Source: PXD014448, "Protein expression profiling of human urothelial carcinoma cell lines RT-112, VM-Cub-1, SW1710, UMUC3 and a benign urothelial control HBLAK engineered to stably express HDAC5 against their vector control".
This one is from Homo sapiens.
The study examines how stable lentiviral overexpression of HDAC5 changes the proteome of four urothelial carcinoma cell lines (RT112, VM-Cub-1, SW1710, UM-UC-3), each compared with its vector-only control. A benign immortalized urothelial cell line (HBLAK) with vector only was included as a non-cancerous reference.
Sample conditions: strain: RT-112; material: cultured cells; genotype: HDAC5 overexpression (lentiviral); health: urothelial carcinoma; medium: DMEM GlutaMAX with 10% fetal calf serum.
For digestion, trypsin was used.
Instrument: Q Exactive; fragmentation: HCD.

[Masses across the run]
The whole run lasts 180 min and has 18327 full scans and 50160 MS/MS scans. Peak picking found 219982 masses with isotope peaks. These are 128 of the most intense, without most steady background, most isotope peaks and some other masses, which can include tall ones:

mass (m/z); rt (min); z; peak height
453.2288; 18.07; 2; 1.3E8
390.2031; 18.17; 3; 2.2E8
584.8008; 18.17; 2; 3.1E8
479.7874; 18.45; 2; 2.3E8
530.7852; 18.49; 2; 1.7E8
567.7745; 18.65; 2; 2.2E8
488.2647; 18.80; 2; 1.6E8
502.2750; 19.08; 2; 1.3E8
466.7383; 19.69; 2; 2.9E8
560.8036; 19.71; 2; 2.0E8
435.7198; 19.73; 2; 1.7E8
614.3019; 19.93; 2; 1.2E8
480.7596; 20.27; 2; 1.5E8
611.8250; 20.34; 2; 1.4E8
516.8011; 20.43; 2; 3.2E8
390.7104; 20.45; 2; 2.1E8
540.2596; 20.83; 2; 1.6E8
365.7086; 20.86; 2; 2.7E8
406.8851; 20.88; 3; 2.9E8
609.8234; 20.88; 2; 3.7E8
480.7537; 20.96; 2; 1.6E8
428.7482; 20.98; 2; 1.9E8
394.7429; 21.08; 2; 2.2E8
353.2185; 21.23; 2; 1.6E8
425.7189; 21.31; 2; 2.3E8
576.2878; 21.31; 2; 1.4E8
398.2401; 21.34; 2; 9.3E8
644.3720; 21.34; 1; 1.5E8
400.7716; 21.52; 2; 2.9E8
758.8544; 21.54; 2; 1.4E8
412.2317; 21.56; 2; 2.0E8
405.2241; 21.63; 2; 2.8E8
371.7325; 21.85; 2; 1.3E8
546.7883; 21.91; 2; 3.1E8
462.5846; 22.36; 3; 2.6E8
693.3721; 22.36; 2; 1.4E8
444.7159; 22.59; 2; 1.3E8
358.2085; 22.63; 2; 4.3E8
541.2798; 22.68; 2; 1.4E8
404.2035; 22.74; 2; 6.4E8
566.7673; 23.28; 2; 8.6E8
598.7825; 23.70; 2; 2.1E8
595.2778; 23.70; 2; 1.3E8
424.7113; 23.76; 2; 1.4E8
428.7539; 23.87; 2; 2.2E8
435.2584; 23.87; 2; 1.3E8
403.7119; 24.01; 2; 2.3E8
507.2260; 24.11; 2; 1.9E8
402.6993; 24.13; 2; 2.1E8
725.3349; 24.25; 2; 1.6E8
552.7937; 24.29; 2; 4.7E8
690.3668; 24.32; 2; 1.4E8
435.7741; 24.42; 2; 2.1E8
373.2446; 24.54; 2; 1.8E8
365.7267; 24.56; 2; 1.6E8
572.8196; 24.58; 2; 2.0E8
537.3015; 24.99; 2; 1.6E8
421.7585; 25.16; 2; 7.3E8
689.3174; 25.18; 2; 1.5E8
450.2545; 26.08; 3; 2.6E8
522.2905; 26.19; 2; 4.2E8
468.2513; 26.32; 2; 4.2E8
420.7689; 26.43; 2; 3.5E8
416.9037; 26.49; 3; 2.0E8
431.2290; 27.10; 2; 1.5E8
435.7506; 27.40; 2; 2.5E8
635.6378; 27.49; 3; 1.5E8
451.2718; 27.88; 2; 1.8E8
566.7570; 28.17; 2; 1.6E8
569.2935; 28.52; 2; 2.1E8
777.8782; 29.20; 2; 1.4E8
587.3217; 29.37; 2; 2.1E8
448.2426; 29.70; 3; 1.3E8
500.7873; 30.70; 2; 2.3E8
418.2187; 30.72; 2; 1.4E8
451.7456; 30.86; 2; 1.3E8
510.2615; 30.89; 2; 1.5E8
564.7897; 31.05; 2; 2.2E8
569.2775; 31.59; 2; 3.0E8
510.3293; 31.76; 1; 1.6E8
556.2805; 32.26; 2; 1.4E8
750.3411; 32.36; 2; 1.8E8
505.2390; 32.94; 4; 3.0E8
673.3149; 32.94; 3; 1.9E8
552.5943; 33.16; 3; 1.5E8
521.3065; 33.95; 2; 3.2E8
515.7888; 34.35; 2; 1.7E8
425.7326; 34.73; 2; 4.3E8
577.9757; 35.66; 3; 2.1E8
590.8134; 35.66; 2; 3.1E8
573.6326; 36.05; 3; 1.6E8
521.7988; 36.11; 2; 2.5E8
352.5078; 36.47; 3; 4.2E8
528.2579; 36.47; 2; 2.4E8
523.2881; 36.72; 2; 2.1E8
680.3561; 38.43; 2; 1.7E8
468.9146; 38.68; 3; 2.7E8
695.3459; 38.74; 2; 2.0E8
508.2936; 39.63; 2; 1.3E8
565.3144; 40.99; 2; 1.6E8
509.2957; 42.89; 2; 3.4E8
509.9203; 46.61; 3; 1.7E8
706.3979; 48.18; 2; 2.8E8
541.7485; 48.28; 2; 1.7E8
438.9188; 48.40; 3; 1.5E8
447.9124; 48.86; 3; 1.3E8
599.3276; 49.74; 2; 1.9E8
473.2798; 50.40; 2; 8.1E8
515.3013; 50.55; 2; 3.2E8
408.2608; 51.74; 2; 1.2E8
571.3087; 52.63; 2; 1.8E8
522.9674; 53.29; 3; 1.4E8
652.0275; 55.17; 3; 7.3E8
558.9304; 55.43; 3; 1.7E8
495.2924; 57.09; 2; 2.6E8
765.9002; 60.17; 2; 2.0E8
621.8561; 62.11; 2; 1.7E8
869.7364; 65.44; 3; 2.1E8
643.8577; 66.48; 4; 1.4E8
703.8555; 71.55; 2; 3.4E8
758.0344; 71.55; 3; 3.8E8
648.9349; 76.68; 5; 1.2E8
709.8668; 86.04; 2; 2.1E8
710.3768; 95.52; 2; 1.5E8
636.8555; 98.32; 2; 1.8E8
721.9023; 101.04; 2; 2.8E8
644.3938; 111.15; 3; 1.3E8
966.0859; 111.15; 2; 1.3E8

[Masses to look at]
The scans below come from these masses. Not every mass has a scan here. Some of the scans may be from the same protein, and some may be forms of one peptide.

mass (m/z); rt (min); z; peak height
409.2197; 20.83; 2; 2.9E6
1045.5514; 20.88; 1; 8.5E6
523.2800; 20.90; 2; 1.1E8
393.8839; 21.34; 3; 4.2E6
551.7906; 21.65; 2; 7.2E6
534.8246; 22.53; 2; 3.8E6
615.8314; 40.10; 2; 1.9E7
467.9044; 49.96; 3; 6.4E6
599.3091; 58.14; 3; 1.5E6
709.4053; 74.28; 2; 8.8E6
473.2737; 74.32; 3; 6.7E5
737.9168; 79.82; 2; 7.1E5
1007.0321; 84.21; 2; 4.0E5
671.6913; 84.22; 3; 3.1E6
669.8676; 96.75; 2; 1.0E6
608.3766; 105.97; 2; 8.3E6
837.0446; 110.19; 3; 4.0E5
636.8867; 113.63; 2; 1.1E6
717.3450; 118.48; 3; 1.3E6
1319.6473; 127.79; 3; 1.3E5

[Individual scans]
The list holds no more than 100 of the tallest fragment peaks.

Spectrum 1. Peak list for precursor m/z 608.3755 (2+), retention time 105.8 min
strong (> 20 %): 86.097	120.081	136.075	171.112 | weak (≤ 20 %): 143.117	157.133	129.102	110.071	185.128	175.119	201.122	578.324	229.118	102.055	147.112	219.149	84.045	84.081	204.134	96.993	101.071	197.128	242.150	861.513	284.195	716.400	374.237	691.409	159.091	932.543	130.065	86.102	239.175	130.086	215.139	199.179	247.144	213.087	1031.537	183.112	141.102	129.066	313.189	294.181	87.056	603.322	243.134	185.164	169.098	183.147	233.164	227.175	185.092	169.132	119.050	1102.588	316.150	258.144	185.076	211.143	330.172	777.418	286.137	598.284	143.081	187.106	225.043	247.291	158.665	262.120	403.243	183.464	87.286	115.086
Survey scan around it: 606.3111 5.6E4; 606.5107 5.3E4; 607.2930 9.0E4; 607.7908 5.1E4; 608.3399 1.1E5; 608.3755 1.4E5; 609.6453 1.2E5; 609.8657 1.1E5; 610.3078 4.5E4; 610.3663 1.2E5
Peaks accounted for:
| m/z | ion |
|---|---|
| 147.112 | y1 +K |
| 204.134 | y2 +G |
| 374.237 | y4 +GL |
| 578.324 | y6 +GF |
| 691.409 | y7 +L |
| 861.513 | y9 +GL |
| 932.543 | y10 +A |
| 171.112 | b2 +VA |
| 284.195 | b3 +L |
| 129.102 | y1-H2O |
| 130.086 | y1-NH3 |
| 187.106 | y2-NH3 |
| 143.117 | a2 |
| 101.071 | int. AG-CO |
| 129.066 | int. AG |
| 157.133 | int. AL-CO |
| 185.128 | int. AL |
| 199.179 | int. LL-CO |
| 227.175 | int. LL |
| 242.150 | int. LAG |
| 84.081 | imm K-NH3 |
| 86.097 | imm L/I |
| 120.081 | imm F |
Likeliest peptide: VALAGLLGFGLGK (confidence 99%)
Protein: OCIA domain-containing protein 2 (OCIAD2, Q56VL3)

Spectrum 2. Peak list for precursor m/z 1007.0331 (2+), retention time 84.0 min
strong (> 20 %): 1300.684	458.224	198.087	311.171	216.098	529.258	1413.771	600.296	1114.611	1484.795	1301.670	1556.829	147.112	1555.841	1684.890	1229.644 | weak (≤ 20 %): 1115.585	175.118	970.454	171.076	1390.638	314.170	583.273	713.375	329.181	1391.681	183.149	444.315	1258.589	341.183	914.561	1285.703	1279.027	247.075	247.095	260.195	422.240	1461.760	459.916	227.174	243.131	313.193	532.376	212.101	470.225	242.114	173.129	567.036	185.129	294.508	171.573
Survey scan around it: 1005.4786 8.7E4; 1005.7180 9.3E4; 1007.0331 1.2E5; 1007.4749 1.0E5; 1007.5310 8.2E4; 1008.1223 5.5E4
Peaks accounted for:
| m/z | ion |
|---|---|
| 147.112 | y1 +K |
| 260.195 | y2 +I |
| 444.315 | y4 +LA |
| 1114.611 | y10 |
| 1229.644 | y11 +D |
| 1300.684 | y12 +A |
| 1413.771 | y13 +I |
| 1484.795 | y14 +A |
| 1555.841 | y15 +A |
| 1684.890 | y16 +E |
| 216.098 | b2 +[Carbamidomethyl]-AS |
| 329.181 | b3 +L |
| 458.224 | b4 +E |
| 529.258 | b5 +A |
| 600.296 | b6 +A |
| 713.375 | b7 +I |
| 198.087 | b2-H2O |
| 311.171 | b3-H2O |
| 185.129 | int. AI |
| 243.131 | int. LE |
| 314.170 | int. LEA |
Likeliest peptide: [Carbamidomethyl]-ASLEAAIADAEQRGELAIK (confidence 75%); alternatively another sequence or form (confidence 25%)
Protein: Keratin, type II cytoskeletal 8 (KRT8, P05787) (or a close relative), if the peptide is right

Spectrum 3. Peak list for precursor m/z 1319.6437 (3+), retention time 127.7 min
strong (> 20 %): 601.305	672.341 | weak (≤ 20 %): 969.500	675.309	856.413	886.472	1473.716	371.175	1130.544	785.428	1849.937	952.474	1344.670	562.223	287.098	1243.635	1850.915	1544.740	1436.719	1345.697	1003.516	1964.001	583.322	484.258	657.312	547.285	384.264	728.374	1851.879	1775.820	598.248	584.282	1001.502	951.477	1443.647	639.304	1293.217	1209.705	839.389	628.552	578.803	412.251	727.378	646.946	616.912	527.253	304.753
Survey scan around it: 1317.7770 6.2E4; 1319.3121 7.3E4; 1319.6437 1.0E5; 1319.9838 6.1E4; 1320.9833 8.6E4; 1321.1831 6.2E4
Peaks accounted for:
| m/z | ion |
|---|---|
| 601.305 | y7 |
| 672.341 | y8 +A |
| 785.428 | y9 +L |
| 886.472 | y10 +T |
| 1001.502 | y11 +D |
| 1130.544 | y12 +E |
| 1243.635 | y13 +L |
| 1344.670 | y14 +T |
| 1473.716 | y15 +E |
| 1544.740 | y16 +A |
| 657.312 | b6 |
| 856.413 | b8 +AQ |
| 969.500 | b9 +L |
| 584.282 | y7-NH3 |
| 639.304 | b6-H2O |
| 839.389 | b8-NH3 |
| 951.477 | b9-H2O |
| 952.474 | b9-NH3 |
| 371.175 | int. LPC[Carbamidomethyl] |
| 484.258 | int. LPC[Carbamidomethyl]L |
| 583.322 | int. PC[Carbamidomethyl]LLV |
Likeliest peptide: IENATQAQLPC[Carbamidomethyl]LLVAGSGGAADC[Carbamidomethyl]LAETLEDTLAPGSGGAR isolated at M+2 (confidence 90%)
Protein: Transient receptor potential cation channel subfamily M member 4 (TRPM4, Q8TD43)

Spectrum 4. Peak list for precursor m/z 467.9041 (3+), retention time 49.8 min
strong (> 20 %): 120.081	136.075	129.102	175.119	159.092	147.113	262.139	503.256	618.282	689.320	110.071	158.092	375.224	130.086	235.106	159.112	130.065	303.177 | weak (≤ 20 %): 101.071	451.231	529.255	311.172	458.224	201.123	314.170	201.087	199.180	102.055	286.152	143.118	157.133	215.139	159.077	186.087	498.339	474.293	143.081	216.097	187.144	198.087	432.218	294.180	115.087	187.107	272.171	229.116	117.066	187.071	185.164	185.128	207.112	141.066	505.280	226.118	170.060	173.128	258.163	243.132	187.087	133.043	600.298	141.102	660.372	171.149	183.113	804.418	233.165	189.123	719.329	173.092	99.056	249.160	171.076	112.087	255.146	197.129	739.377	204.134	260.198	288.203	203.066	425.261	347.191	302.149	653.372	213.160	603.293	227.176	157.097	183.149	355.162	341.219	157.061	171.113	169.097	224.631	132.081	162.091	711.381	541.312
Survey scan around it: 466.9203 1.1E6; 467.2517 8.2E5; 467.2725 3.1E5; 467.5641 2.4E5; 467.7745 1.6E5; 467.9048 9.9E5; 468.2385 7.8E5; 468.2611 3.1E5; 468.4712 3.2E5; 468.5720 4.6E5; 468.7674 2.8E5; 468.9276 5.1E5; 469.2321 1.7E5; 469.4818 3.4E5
Peaks accounted for:
| m/z | ion |
|---|---|
| 175.119 | y1 +R |
| 303.177 | y2 +Q |
| 432.218 | y3 +E |
| 503.256 | y4 +A |
| 618.282 | y5 +D |
| 689.320 | y6 +A |
| 216.097 | b2 +[Carbamidomethyl]-AS |
| 458.224 | b4 +LE |
| 529.255 | b5 +A |
| 600.298 | b6 +A |
| 158.092 | y1-NH3 |
| 286.152 | y2-NH3 |
| 198.087 | b2-H2O |
| 311.172 | b3-H2O |
| 101.071 | a1 |
| 314.170 | int. LEA |
| 102.055 | imm E |
| 112.087 | imm R-NH3 |
Likeliest peptide: [Carbamidomethyl]-ASLEAAIADAEQR (confidence 75%); alternatively another sequence or form (confidence 25%)
Protein: Keratin, type II cytoskeletal 8 (KRT8, P05787) (or a close relative), if the peptide is right

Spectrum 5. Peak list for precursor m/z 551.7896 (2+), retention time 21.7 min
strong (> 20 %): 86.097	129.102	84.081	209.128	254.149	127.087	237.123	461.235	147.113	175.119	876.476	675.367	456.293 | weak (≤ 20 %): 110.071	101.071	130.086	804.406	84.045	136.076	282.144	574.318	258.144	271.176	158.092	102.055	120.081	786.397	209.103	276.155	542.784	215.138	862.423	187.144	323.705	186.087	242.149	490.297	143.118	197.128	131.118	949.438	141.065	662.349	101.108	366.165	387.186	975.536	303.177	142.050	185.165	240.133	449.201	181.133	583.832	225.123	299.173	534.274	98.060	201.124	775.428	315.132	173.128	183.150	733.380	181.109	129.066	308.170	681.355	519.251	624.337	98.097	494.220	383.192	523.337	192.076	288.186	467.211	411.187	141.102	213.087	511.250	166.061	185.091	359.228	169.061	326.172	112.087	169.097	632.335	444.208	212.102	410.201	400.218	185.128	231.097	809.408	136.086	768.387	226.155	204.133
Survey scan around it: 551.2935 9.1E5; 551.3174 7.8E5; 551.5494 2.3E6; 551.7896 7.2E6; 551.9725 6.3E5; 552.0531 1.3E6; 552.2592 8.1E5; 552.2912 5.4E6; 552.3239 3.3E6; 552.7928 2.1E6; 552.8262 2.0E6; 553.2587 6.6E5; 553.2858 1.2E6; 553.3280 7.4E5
Peaks accounted for:
| m/z | ion |
|---|---|
| 147.113 | y1 +K |
| 276.155 | y2 +E |
| 461.235 | y4 +GQ |
| 574.318 | y5 +L |
| 675.367 | y6 +T |
| 804.406 | y7 +E |
| 186.087 | b1 +[Carbamidomethyl]-Q |
| 299.173 | b2 +L |
| 129.102 | y1-H2O |
| 130.086 | y1-NH3 |
| 258.144 | y2-H2O |
| 387.186 | y3-NH3 |
| 444.208 | y4-NH3 |
| 786.397 | y7-H2O |
| 282.144 | b2-NH3 |
| 410.201 | b3-H2O |
| 411.187 | b3-NH3 |
| 511.250 | b4-H2O |
| 624.337 | b5-H2O |
| 681.355 | b6-H2O |
| 809.408 | b7-H2O |
| 158.092 | a1 |
| 271.176 | a2 |
| 400.218 | a3 |
| 542.784 | prec-H2O^2 |
| 315.132 | int. GQE |
| 84.045 | imm E-H2O |
| 84.081 | imm K-NH3 |
| 86.097 | imm L/I |
| 101.071 | imm Q |
| 101.108 | imm K |
| 102.055 | imm E |
Likeliest peptide: [Carbamidomethyl]-QLETLGQEK (confidence 80%); alternatively another sequence or form (confidence 20%)
Protein: Keratin, type II cytoskeletal 8 (KRT8, P05787) (or a close relative), if the peptide is right

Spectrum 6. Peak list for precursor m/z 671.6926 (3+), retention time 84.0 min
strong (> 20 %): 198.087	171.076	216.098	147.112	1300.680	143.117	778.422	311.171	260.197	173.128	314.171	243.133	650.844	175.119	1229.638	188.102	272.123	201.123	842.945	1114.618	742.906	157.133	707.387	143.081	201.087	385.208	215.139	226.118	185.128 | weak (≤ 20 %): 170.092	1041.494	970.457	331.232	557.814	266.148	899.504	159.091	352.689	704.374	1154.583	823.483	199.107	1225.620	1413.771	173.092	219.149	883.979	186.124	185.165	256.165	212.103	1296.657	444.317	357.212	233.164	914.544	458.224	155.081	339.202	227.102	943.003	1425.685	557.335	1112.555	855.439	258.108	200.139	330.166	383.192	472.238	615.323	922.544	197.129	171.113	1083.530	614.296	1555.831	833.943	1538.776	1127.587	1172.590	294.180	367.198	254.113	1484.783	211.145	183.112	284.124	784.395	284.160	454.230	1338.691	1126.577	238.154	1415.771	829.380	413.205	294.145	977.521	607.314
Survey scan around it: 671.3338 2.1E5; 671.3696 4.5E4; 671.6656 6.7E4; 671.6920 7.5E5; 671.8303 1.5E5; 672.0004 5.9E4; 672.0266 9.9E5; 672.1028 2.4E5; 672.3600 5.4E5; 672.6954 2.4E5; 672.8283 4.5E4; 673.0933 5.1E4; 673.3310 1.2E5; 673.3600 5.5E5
Peaks accounted for:
| m/z | ion |
|---|---|
| 147.112 | y1 +K |
| 260.197 | y2 +I |
| 331.232 | y3 +A |
| 444.317 | y4 +L |
| 914.544 | y8 |
| 1114.618 | y10 +AE |
| 557.814 | y10^2 |
| 1229.638 | y11 +D |
| 615.323 | y11^2 |
| 1300.680 | y12 +A |
| 650.844 | y12^2 |
| 1413.771 | y13 +I |
| 707.387 | y13^2 |
| 742.906 | y14^2 +A |
| 1555.831 | y15 +A |
| 778.422 | y15^2 |
| 842.945 | y16^2 +E |
| 943.003 | y18^2 +SL |
| 216.098 | b2 +[Carbamidomethyl]-AS |
| 458.224 | b4 +LE |
| 833.943 | y16-H2O^2 |
| 198.087 | b2-H2O |
| 311.171 | b3-H2O |
| 188.102 | a2 |
| 143.081 | int. AA |
| 157.133 | int. AI-CO |
| 173.092 | int. EA-CO |
| 173.128 | int. SL-CO |
| 183.112 | int. SL-H2O |
| 185.128 | int. AI |
| 201.087 | int. EA |
| 201.123 | int. SL |
| 215.139 | int. LE-CO |
| 243.133 | int. LE |
| 254.113 | int. EAA-H2O |
| 256.165 | int. AAI |
| 258.108 | int. EQ |
| 272.123 | int. EAA |
| 314.171 | int. LEA |
| 330.166 | int. SLE |
| 385.208 | int. LEAA |
Likeliest peptide: [Carbamidomethyl]-ASLEAAIADAEQRGELAIK (confidence 85%); alternatively another sequence or form (confidence 15%)
Protein: Keratin, type II cytoskeletal 8 (KRT8, P05787) (or a close relative)

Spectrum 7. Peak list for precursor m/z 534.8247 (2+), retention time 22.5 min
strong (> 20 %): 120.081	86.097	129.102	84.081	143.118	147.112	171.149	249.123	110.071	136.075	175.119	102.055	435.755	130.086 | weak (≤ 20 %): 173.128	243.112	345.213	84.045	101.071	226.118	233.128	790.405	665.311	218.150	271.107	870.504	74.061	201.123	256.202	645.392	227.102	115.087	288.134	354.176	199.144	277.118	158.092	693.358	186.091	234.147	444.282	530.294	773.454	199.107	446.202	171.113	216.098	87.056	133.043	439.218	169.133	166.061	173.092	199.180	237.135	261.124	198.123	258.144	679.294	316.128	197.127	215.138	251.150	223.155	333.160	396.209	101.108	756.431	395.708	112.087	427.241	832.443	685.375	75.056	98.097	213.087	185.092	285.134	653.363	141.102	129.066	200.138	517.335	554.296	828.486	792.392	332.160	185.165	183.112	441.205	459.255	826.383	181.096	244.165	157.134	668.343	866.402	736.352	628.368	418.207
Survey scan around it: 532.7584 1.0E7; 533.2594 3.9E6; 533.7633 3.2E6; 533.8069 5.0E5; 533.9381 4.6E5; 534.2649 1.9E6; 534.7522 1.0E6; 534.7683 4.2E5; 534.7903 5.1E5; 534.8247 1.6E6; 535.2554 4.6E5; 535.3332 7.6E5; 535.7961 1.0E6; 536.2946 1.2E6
Peaks accounted for:
| m/z | ion |
|---|---|
| 147.112 | y1 +K |
| 218.150 | y2 +A |
| 517.335 | y5 +SLV |
| 645.392 | y6 +Q |
| 773.454 | y7 +Q |
| 870.504 | y8 +P |
| 435.755 | y8^2 |
| 199.144 | b2 +VV |
| 129.102 | y1-H2O |
| 130.086 | y1-NH3 |
| 200.138 | y2-H2O |
| 201.123 | y2-NH3 |
| 628.368 | y6-NH3 |
| 756.431 | y7-NH3 |
| 427.241 | y8-NH3^2 |
| 171.149 | a2 |
| 354.176 | int. PQQ |
| 441.205 | int. PQQS |
| 554.296 | int. PQQSL |
| 653.363 | int. PQQSLV |
| 84.045 | imm Q-NH3 |
| 84.081 | imm K-NH3 |
| 86.097 | imm L/I |
| 101.071 | imm Q |
| 101.108 | imm K |
Likeliest peptide: VVPQQSLVAK (confidence 99%)
Protein: Prominin-2 (PROM2, Q8N271)

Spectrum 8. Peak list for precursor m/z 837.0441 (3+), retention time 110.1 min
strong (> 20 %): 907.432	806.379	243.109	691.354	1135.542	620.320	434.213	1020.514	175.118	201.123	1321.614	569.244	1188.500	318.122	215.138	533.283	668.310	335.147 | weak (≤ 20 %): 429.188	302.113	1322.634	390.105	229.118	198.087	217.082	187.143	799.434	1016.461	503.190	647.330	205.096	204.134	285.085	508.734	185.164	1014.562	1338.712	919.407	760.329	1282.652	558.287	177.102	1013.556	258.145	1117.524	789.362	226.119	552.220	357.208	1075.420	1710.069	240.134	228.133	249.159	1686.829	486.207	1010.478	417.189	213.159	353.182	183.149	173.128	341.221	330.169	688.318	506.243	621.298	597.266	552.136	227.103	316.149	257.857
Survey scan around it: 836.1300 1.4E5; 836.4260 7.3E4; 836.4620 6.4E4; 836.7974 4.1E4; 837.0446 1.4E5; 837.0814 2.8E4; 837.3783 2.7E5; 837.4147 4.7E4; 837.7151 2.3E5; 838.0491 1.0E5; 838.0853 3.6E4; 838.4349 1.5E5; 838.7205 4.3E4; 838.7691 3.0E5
Peaks accounted for:
| m/z | ion |
|---|---|
| 175.118 | y1 +R |
| 335.147 | y2 +C[Carbamidomethyl] |
| 434.213 | y3 +V |
| 533.283 | y4 +V |
| 620.320 | y5 +S |
| 691.354 | y6 +A |
| 806.379 | y7 +D |
| 907.432 | y8 +T |
| 1020.514 | y9 +L |
| 1135.542 | y10 +D |
| 1321.614 | y11 +W |
| 243.109 | b2 +[Carbamidomethyl]-GQ |
| 429.188 | b3 +W |
| 486.207 | b4 +G |
| 1075.420 | b9 |
| 1188.500 | b10 +L |
| 318.122 | y2-NH3 |
| 417.189 | y3-NH3 |
| 789.362 | y7-NH3 |
| 1117.524 | y10-H2O |
| 569.244 | b5-H2O |
| 668.310 | b6-H2O |
| 173.128 | int. TV-CO |
| 187.143 | int. LT-CO |
| 201.123 | int. TV |
| 215.138 | int. LT |
| 217.082 | int. TD |
| 228.133 | int. NL |
| 229.118 | int. DL |
| 240.134 | int. GTV-H2O |
| 258.145 | int. GTV |
| 302.113 | int. WD |
| 390.105 | int. C[Carbamidomethyl]DN |
| 503.190 | int. C[Carbamidomethyl]DNL |
Likeliest peptide: [Carbamidomethyl]-GQWGTVC[Carbamidomethyl]DNLWDLTDASVVC[Carbamidomethyl]R (confidence 70%); alternatively another sequence or form (confidence 30%)
Protein: Galectin-3-binding protein (LGALS3BP, Q08380), if the peptide is right

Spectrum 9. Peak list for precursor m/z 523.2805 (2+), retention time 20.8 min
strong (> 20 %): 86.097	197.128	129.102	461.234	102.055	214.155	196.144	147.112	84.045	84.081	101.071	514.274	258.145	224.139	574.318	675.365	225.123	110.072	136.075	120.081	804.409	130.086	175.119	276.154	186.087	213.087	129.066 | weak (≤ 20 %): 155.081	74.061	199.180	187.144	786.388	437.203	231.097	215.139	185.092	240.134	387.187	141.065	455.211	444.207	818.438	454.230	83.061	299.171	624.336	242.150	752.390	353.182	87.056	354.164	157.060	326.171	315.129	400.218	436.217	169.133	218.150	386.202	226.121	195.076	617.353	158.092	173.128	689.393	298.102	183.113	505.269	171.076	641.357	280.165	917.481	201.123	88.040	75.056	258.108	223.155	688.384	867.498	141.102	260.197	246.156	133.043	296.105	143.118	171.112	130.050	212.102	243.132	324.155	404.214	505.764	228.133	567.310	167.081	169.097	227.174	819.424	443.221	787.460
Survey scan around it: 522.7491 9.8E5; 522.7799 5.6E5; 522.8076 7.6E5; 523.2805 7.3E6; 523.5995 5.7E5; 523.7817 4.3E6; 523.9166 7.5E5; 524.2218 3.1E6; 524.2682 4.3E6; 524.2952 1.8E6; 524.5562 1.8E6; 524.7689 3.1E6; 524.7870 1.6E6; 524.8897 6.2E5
Peaks accounted for:
| m/z | ion |
|---|---|
| 147.112 | y1 +K |
| 276.154 | y2 +E |
| 404.214 | y3 +Q |
| 461.234 | y4 +G |
| 574.318 | y5 +L |
| 675.365 | y6 +T |
| 804.409 | y7 +E |
| 242.150 | b2 +QL |
| 129.102 | y1-H2O |
| 130.086 | y1-NH3 |
| 258.145 | y2-H2O |
| 386.202 | y3-H2O |
| 387.187 | y3-NH3 |
| 443.221 | y4-H2O |
| 444.207 | y4-NH3 |
| 224.139 | b2-H2O |
| 225.123 | b2-NH3 |
| 353.182 | b3-H2O |
| 354.164 | b3-NH3 |
| 454.230 | b4-H2O |
| 455.211 | b4-NH3 |
| 567.310 | b5-H2O |
| 624.336 | b6-H2O |
| 752.390 | b7-H2O |
| 101.071 | a1 |
| 214.155 | a2 |
| 514.274 | prec-H2O^2 |
| 143.118 | int. LG-CO |
| 158.092 | int. GQ-CO |
| 171.112 | int. LG |
| 186.087 | int. GQ |
| 187.144 | int. TL-CO |
| 197.128 | int. TL-H2O |
| 213.087 | int. ET-H2O |
| 215.139 | int. TL |
| 231.097 | int. ET |
| 243.132 | int. LE |
| 258.108 | int. QE |
| 299.171 | int. LGQ |
| 315.129 | int. GQE |
| 400.218 | int. TLGQ |
| 74.061 | imm T |
| 84.045 | imm E-H2O |
| 84.081 | imm K-NH3 |
| 86.097 | imm L/I |
| 102.055 | imm E |
Likeliest peptide: QLETLGQEK (confidence 99%)
Protein: Keratin, type II cytoskeletal 8 (KRT8, P05787) (or a close relative)

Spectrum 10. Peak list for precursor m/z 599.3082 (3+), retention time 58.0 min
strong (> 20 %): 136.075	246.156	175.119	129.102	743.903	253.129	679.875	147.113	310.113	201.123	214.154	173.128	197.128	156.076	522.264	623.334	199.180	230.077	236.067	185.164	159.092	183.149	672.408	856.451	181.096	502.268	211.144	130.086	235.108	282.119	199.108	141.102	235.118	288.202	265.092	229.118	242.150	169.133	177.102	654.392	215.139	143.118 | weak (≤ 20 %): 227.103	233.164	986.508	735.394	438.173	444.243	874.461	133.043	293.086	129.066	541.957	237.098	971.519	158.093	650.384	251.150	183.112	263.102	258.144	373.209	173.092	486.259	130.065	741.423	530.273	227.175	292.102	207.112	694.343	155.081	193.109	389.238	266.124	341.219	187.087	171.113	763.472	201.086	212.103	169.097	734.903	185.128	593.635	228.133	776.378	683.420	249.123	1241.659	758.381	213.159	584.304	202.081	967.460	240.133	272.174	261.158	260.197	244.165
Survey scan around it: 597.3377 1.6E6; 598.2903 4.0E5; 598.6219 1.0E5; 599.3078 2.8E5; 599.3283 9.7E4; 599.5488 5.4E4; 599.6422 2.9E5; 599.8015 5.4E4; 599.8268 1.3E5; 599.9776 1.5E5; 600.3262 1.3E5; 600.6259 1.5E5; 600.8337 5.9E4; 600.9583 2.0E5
Peaks accounted for:
| m/z | ion |
|---|---|
| 175.119 | y1 +R |
| 246.156 | y2 +A |
| 522.264 | y4 +FE |
| 623.334 | y10^2 |
| 679.875 | y11^2 +L |
| 743.903 | y12^2 +Q |
| 541.957 | y13^3 +H |
| 310.113 | b2 +[Carbamidomethyl]-DH |
| 438.173 | b3 +Q |
| 502.268 | b8^2 |
| 158.093 | y1-NH3 |
| 776.378 | y6-NH3 |
| 734.903 | y12-H2O^2 |
| 735.394 | y12-NH3^2 |
| 292.102 | b2-H2O |
| 282.119 | a2 |
| 593.635 | prec-NH3^3 |
| 758.381 | int. PIRDFE |
Likeliest peptide: [Carbamidomethyl]-DHQLLEPIRDFEAR (confidence 60%); alternatively DH[Carbamidomethyl]QLLEPIRDFEAR (confidence 15%); alternatively another sequence or form (confidence 25%)
Same sequence; the site is what is uncertain.
Protein: Tripartite motif-containing protein 29 (TRIM29, Q14134), if the peptide is right

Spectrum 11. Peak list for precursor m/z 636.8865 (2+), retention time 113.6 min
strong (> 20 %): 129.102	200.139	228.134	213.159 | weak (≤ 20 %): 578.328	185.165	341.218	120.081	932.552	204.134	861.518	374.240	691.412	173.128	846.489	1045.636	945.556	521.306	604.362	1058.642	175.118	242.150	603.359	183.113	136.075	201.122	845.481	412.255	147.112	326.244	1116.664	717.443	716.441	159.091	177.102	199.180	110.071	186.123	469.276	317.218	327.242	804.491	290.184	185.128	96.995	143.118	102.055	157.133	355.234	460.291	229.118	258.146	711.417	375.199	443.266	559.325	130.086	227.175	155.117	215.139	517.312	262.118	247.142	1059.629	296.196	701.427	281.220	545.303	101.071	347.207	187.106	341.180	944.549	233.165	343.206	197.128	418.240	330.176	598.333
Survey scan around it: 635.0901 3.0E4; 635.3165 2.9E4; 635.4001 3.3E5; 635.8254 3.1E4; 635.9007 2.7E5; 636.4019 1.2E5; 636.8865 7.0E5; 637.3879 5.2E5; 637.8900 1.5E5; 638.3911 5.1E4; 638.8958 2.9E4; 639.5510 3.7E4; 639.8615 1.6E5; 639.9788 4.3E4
Compared with scan 1, the neutral mass is about 57.02 Da heavier. The peaks in common include scan 1's y1, y2, y4, y6, y7, y9 and y10. Moved by the same mass: that scan's b2 to 228.134, b3 to 341.218.
Peaks accounted for:
| m/z | ion |
|---|---|
| 147.112 | y1 +K |
| 204.134 | y2 +G |
| 317.218 | y3 +L |
| 374.240 | y4 +G |
| 521.306 | y5 +F |
| 578.328 | y6 +G |
| 691.412 | y7 +L |
| 804.491 | y8 +L |
| 861.518 | y9 +G |
| 932.552 | y10 +A |
| 1045.636 | y11 +L |
| 228.134 | b2 +[Carbamidomethyl]-VA |
| 341.218 | b3 +L |
| 412.255 | b4 +A |
| 469.276 | b5 +G |
| 130.086 | y1-NH3 |
| 186.123 | y2-H2O |
| 187.106 | y2-NH3 |
| 129.102 | a1 |
| 200.139 | a2 |
| 157.133 | int. AL-CO |
| 185.128 | int. AL |
| 199.180 | int. LL-CO |
| 227.175 | int. LL |
| 242.150 | int. LAG |
| 262.118 | int. GFG |
| 355.234 | int. LAGL |
| 375.199 | int. LGFG |
| 120.081 | imm F |
Likeliest peptide: [Carbamidomethyl]-VALAGLLGFGLGK (confidence 75%); alternatively another sequence or form (confidence 25%)
Protein: OCIA domain-containing protein 2 (OCIAD2, Q56VL3), if the peptide is right

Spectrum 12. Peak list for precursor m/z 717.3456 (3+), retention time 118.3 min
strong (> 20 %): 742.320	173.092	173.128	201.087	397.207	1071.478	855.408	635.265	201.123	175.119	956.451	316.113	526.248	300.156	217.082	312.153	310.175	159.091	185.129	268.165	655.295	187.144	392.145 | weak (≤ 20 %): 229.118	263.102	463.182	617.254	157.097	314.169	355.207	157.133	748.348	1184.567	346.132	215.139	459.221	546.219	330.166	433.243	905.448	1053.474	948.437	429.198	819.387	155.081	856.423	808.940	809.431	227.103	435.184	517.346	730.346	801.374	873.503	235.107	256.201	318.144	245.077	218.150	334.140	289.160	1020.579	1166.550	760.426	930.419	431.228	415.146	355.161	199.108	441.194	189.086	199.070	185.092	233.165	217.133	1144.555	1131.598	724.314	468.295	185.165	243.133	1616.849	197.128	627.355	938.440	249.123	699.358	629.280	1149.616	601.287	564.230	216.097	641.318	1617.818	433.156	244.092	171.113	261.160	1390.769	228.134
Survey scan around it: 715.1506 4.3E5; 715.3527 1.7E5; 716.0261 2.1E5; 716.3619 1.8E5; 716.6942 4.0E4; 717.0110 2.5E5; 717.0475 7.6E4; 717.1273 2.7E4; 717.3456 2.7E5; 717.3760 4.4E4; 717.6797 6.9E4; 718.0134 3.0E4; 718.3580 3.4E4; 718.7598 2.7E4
Peaks accounted for:
| m/z | ion |
|---|---|
| 175.119 | y1 +R |
| 1053.474 | y8 |
| 1166.550 | y9 +L |
| 819.387 | y13^2 |
| 157.097 | b1 +[Carbamidomethyl]-V |
| 641.318 | b5 |
| 855.408 | b7 +VD |
Likeliest peptide: [Carbamidomethyl]-VLQDQVDELQSELEEYR (confidence 40%); alternatively another sequence or form (confidence 60%)
Protein: Ninein (NIN, Q8N4C6), if the peptide is right

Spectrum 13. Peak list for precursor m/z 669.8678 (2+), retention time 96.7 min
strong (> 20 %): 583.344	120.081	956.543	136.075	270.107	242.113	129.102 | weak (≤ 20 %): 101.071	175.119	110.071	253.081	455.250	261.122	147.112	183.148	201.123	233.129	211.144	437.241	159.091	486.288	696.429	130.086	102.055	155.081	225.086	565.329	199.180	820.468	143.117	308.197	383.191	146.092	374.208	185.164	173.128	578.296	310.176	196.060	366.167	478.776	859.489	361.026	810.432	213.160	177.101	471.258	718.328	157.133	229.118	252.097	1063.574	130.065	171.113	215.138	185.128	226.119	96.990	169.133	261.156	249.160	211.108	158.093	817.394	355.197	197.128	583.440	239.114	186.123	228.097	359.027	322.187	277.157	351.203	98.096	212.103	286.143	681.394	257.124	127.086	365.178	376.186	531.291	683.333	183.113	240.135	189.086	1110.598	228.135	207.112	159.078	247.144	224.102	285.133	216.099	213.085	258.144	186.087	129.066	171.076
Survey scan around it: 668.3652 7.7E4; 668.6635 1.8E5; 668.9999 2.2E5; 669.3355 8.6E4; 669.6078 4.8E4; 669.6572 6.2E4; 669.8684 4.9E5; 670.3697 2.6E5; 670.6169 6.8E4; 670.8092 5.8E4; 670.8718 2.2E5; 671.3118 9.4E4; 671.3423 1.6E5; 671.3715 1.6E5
Peaks accounted for:
| m/z | ion |
|---|---|
| 147.112 | y1 +K |
| 486.288 | y4 +PLE |
| 583.344 | y5 +P |
| 696.429 | y6 +L |
| 859.489 | y7 +Y |
| 956.543 | y8 +P |
| 478.776 | y8^2 |
| 270.107 | b2 +[Carbamidomethyl]-DP |
| 383.191 | b3 +I |
| 1063.574 | b9 |
| 129.102 | y1-H2O |
| 130.086 | y1-NH3 |
| 258.144 | y2-H2O |
| 565.329 | y5-H2O |
| 252.097 | b2-H2O |
| 365.178 | b3-H2O |
| 242.113 | a2 |
| 355.197 | a3 |
| 183.148 | int. PI-CO |
| 211.144 | int. PI |
| 233.129 | int. PY-CO |
| 261.122 | int. PY |
| 308.197 | int. PIP |
| 374.208 | int. IPY |
| 437.241 | int. PPLE |
| 471.258 | int. PIPY |
| 681.394 | int. PIPYLP |
| 102.055 | imm E |
| 136.075 | imm Y |
Likeliest peptide: [Carbamidomethyl]-DPIPYLPPLEK (confidence 50%); alternatively D[Carbamidomethyl]PIPYLPPLEK (confidence 10%); alternatively another sequence or form (confidence 40%)
Same sequence; the site is what is uncertain.
Protein: U1 small nuclear ribonucleoprotein 70 kDa (SNRNP70, P08621), if the peptide is right

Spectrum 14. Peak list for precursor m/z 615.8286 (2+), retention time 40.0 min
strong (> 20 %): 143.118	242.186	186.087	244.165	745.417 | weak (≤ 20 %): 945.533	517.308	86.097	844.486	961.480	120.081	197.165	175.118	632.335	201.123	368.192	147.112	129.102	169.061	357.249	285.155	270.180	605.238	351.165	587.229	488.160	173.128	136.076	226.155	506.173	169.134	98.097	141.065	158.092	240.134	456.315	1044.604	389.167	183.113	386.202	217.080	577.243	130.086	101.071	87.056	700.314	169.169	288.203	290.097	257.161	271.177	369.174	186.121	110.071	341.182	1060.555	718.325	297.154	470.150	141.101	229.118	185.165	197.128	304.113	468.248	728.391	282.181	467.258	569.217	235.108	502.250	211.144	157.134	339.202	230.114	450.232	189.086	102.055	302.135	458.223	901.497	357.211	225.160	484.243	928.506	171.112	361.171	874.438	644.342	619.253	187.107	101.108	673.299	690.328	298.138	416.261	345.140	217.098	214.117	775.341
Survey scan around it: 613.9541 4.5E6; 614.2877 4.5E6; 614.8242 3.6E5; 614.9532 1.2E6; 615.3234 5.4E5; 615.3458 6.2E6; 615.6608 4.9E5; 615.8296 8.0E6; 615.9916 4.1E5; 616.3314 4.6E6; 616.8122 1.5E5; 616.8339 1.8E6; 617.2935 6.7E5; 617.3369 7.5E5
Peaks accounted for:
| m/z | ion |
|---|---|
| 147.112 | y1 +K |
| 244.165 | y2 +P |
| 357.249 | y3 +L |
| 456.315 | y4 +V |
| 745.417 | y7 +SSD |
| 874.438 | y8 +E |
| 961.480 | y9 +S |
| 1060.555 | y10 +V |
| 171.112 | b1 +[Carbamidomethyl]-L |
| 270.180 | b2 +V |
| 357.211 | b3 +S |
| 775.341 | b7 |
| 129.102 | y1-H2O |
| 130.086 | y1-NH3 |
| 226.155 | y2-H2O |
| 339.202 | b3-H2O |
| 468.248 | b4-H2O |
| 143.118 | a1 |
| 242.186 | a2 |
| 187.107 | int. VS |
| 189.086 | int. SE-CO |
| 211.144 | int. LP |
| 217.080 | int. SE |
| 290.097 | int. SSD |
| 302.135 | int. SDV |
| 304.113 | int. SES |
| 389.167 | int. SSDV |
| 86.097 | imm L/I |
| 101.108 | imm K |
| 102.055 | imm E |
Likeliest peptide: [Carbamidomethyl]-LVSESSDVLPK (confidence 90%)
Protein: Keratin, type II cytoskeletal 8 (KRT8, P05787) (or a close relative)

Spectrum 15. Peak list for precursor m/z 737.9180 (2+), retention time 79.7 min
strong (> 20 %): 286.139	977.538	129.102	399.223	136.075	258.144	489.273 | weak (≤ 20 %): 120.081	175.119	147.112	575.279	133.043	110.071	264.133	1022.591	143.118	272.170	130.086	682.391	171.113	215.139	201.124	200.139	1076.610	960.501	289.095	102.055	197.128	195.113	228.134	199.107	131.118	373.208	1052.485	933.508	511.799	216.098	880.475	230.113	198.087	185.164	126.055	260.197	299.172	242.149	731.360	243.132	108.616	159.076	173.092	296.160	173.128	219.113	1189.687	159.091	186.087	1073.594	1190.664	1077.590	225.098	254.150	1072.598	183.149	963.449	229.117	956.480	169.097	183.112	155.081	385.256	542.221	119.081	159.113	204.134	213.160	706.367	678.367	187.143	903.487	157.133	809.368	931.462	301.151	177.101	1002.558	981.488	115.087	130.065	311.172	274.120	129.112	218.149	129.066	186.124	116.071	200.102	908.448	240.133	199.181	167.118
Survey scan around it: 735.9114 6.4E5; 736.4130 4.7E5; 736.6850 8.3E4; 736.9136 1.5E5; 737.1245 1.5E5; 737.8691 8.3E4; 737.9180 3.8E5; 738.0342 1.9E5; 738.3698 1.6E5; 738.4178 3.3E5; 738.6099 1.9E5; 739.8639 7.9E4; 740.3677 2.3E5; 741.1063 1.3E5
Peaks accounted for:
| m/z | ion |
|---|---|
| 175.119 | y1 +R |
| 272.170 | y2 +P |
| 385.256 | y3 +I |
| 682.391 | y6 +PAE |
| 880.475 | y8 +PT |
| 977.538 | y9 +P |
| 489.273 | y9^2 |
| 1076.610 | y10 +V |
| 1189.687 | y11 +L |
| 286.139 | b2 +[Carbamidomethyl]-VE |
| 399.223 | b3 +L |
| 960.501 | y9-NH3 |
| 129.102 | a1 |
| 258.144 | a2 |
| 167.118 | int. PP-CO |
| 169.097 | int. PA |
| 171.113 | int. PT-CO |
| 185.164 | int. LV-CO |
| 195.113 | int. PP |
| 197.128 | int. VP |
| 199.107 | int. PT |
| 213.160 | int. LV |
| 215.139 | int. EL-CO |
| 243.132 | int. EL |
| 296.160 | int. PPT |
| 102.055 | imm E |
| 129.112 | imm R |
Likeliest peptide: [Carbamidomethyl]-VELVPPTPAEIPR (confidence 65%); alternatively VE[Carbamidomethyl]LVPPTPAEIPR (confidence 5%); alternatively another sequence or form (confidence 30%)
Same sequence; the site is what is uncertain.
Protein: ATP synthase F(0) complex subunit g, mitochondrial (ATP5MG, O75964) (or a close relative), if the peptide is right

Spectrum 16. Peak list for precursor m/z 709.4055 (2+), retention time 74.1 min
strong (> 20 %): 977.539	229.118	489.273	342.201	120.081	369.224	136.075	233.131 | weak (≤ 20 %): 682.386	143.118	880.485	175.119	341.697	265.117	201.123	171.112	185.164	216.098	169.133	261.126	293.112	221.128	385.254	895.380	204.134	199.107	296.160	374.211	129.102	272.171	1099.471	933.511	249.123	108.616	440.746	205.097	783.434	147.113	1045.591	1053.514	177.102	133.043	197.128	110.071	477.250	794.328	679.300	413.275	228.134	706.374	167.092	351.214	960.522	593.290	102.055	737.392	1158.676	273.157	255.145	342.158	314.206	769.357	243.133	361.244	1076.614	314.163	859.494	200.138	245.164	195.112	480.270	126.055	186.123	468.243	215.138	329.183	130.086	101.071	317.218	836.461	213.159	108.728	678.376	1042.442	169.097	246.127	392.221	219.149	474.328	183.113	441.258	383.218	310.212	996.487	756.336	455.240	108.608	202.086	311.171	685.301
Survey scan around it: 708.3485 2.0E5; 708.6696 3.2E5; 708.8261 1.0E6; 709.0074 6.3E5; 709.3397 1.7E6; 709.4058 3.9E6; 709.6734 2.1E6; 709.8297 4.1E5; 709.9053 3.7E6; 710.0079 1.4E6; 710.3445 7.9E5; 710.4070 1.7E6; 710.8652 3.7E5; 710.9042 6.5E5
Peaks accounted for:
| m/z | ion |
|---|---|
| 175.119 | y1 +R |
| 272.171 | y2 +P |
| 385.254 | y3 +I |
| 682.386 | y6 +PAE |
| 341.697 | y6^2 |
| 783.434 | y7 +T |
| 392.221 | y7^2 |
| 880.485 | y8 +P |
| 440.746 | y8^2 |
| 977.539 | y9 +P |
| 489.273 | y9^2 |
| 1076.614 | y10 +V |
| 229.118 | b2 +VE |
| 342.201 | b3 +L |
| 255.145 | y2-NH3 |
| 383.218 | y7-H2O^2 |
| 480.270 | y9-H2O^2 |
| 201.123 | a2 |
| 314.206 | a3 |
| 169.097 | int. PA |
| 169.133 | int. VP-CO |
| 171.112 | int. PT-CO |
| 185.164 | int. LV-CO |
| 195.112 | int. PP |
| 197.128 | int. VP |
| 199.107 | int. PT |
| 213.159 | int. LV |
| 215.138 | int. EL-CO |
| 243.133 | int. EL |
| 296.160 | int. PPT |
| 310.212 | int. LVP |
| 593.290 | int. PPTPAE |
| 102.055 | imm E |
Likeliest peptide: VELVPPTPAEIPR (confidence 99%)
Protein: ATP synthase F(0) complex subunit g, mitochondrial (ATP5MG, O75964) (or a close relative)

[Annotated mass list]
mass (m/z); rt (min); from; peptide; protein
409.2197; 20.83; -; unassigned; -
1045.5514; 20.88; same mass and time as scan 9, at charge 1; QLETLGQEK; KRT8 (or a close relative)
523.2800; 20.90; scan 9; QLETLGQEK; KRT8 (or a close relative)
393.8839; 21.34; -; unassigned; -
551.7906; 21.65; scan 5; [Carbamidomethyl]-QLETLGQEK (uncertain); KRT8 (or a close relative), if the peptide is right
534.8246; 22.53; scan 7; VVPQQSLVAK; PROM2
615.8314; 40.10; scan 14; [Carbamidomethyl]-LVSESSDVLPK; KRT8 (or a close relative)
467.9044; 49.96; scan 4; [Carbamidomethyl]-ASLEAAIADAEQR (uncertain); KRT8 (or a close relative), if the peptide is right
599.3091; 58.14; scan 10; [Carbamidomethyl]-DHQLLEPIRDFEAR (uncertain); TRIM29, if the peptide is right
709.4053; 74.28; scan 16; VELVPPTPAEIPR; ATP5MG (or a close relative)
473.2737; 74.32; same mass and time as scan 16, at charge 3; VELVPPTPAEIPR; ATP5MG (or a close relative)
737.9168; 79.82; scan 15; [Carbamidomethyl]-VELVPPTPAEIPR (uncertain); ATP5MG (or a close relative), if the peptide is right
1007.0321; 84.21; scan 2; [Carbamidomethyl]-ASLEAAIADAEQRGELAIK (uncertain); KRT8 (or a close relative), if the peptide is right
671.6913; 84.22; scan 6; [Carbamidomethyl]-ASLEAAIADAEQRGELAIK; KRT8 (or a close relative)
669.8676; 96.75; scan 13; [Carbamidomethyl]-DPIPYLPPLEK (uncertain); SNRNP70, if the peptide is right
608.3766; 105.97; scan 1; VALAGLLGFGLGK; OCIAD2
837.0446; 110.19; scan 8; [Carbamidomethyl]-GQWGTVC[Carbamidomethyl]DNLWDLTDASVVC[Carbamidomethyl]R (uncertain); LGALS3BP, if the peptide is right
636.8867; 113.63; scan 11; [Carbamidomethyl]-VALAGLLGFGLGK (uncertain); OCIAD2, if the peptide is right
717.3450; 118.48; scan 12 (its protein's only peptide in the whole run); [Carbamidomethyl]-VLQDQVDELQSELEEYR (only a guess); NIN, if the peptide is right (rests on one peptide)
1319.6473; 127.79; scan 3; IENATQAQLPC[Carbamidomethyl]LLVAGSGGAADC[Carbamidomethyl]LAETLEDTLAPGSGGAR isolated at M+2; TRPM4

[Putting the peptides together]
- Scans 6, 9 and 14: 3 peptides of Keratin, type II cytoskeletal 8 (KRT8, P05787). These scans cover residues 150-158, 329-347 and 473-483 of its 483 residues. Scans 2, 4 and 5 may belong here too.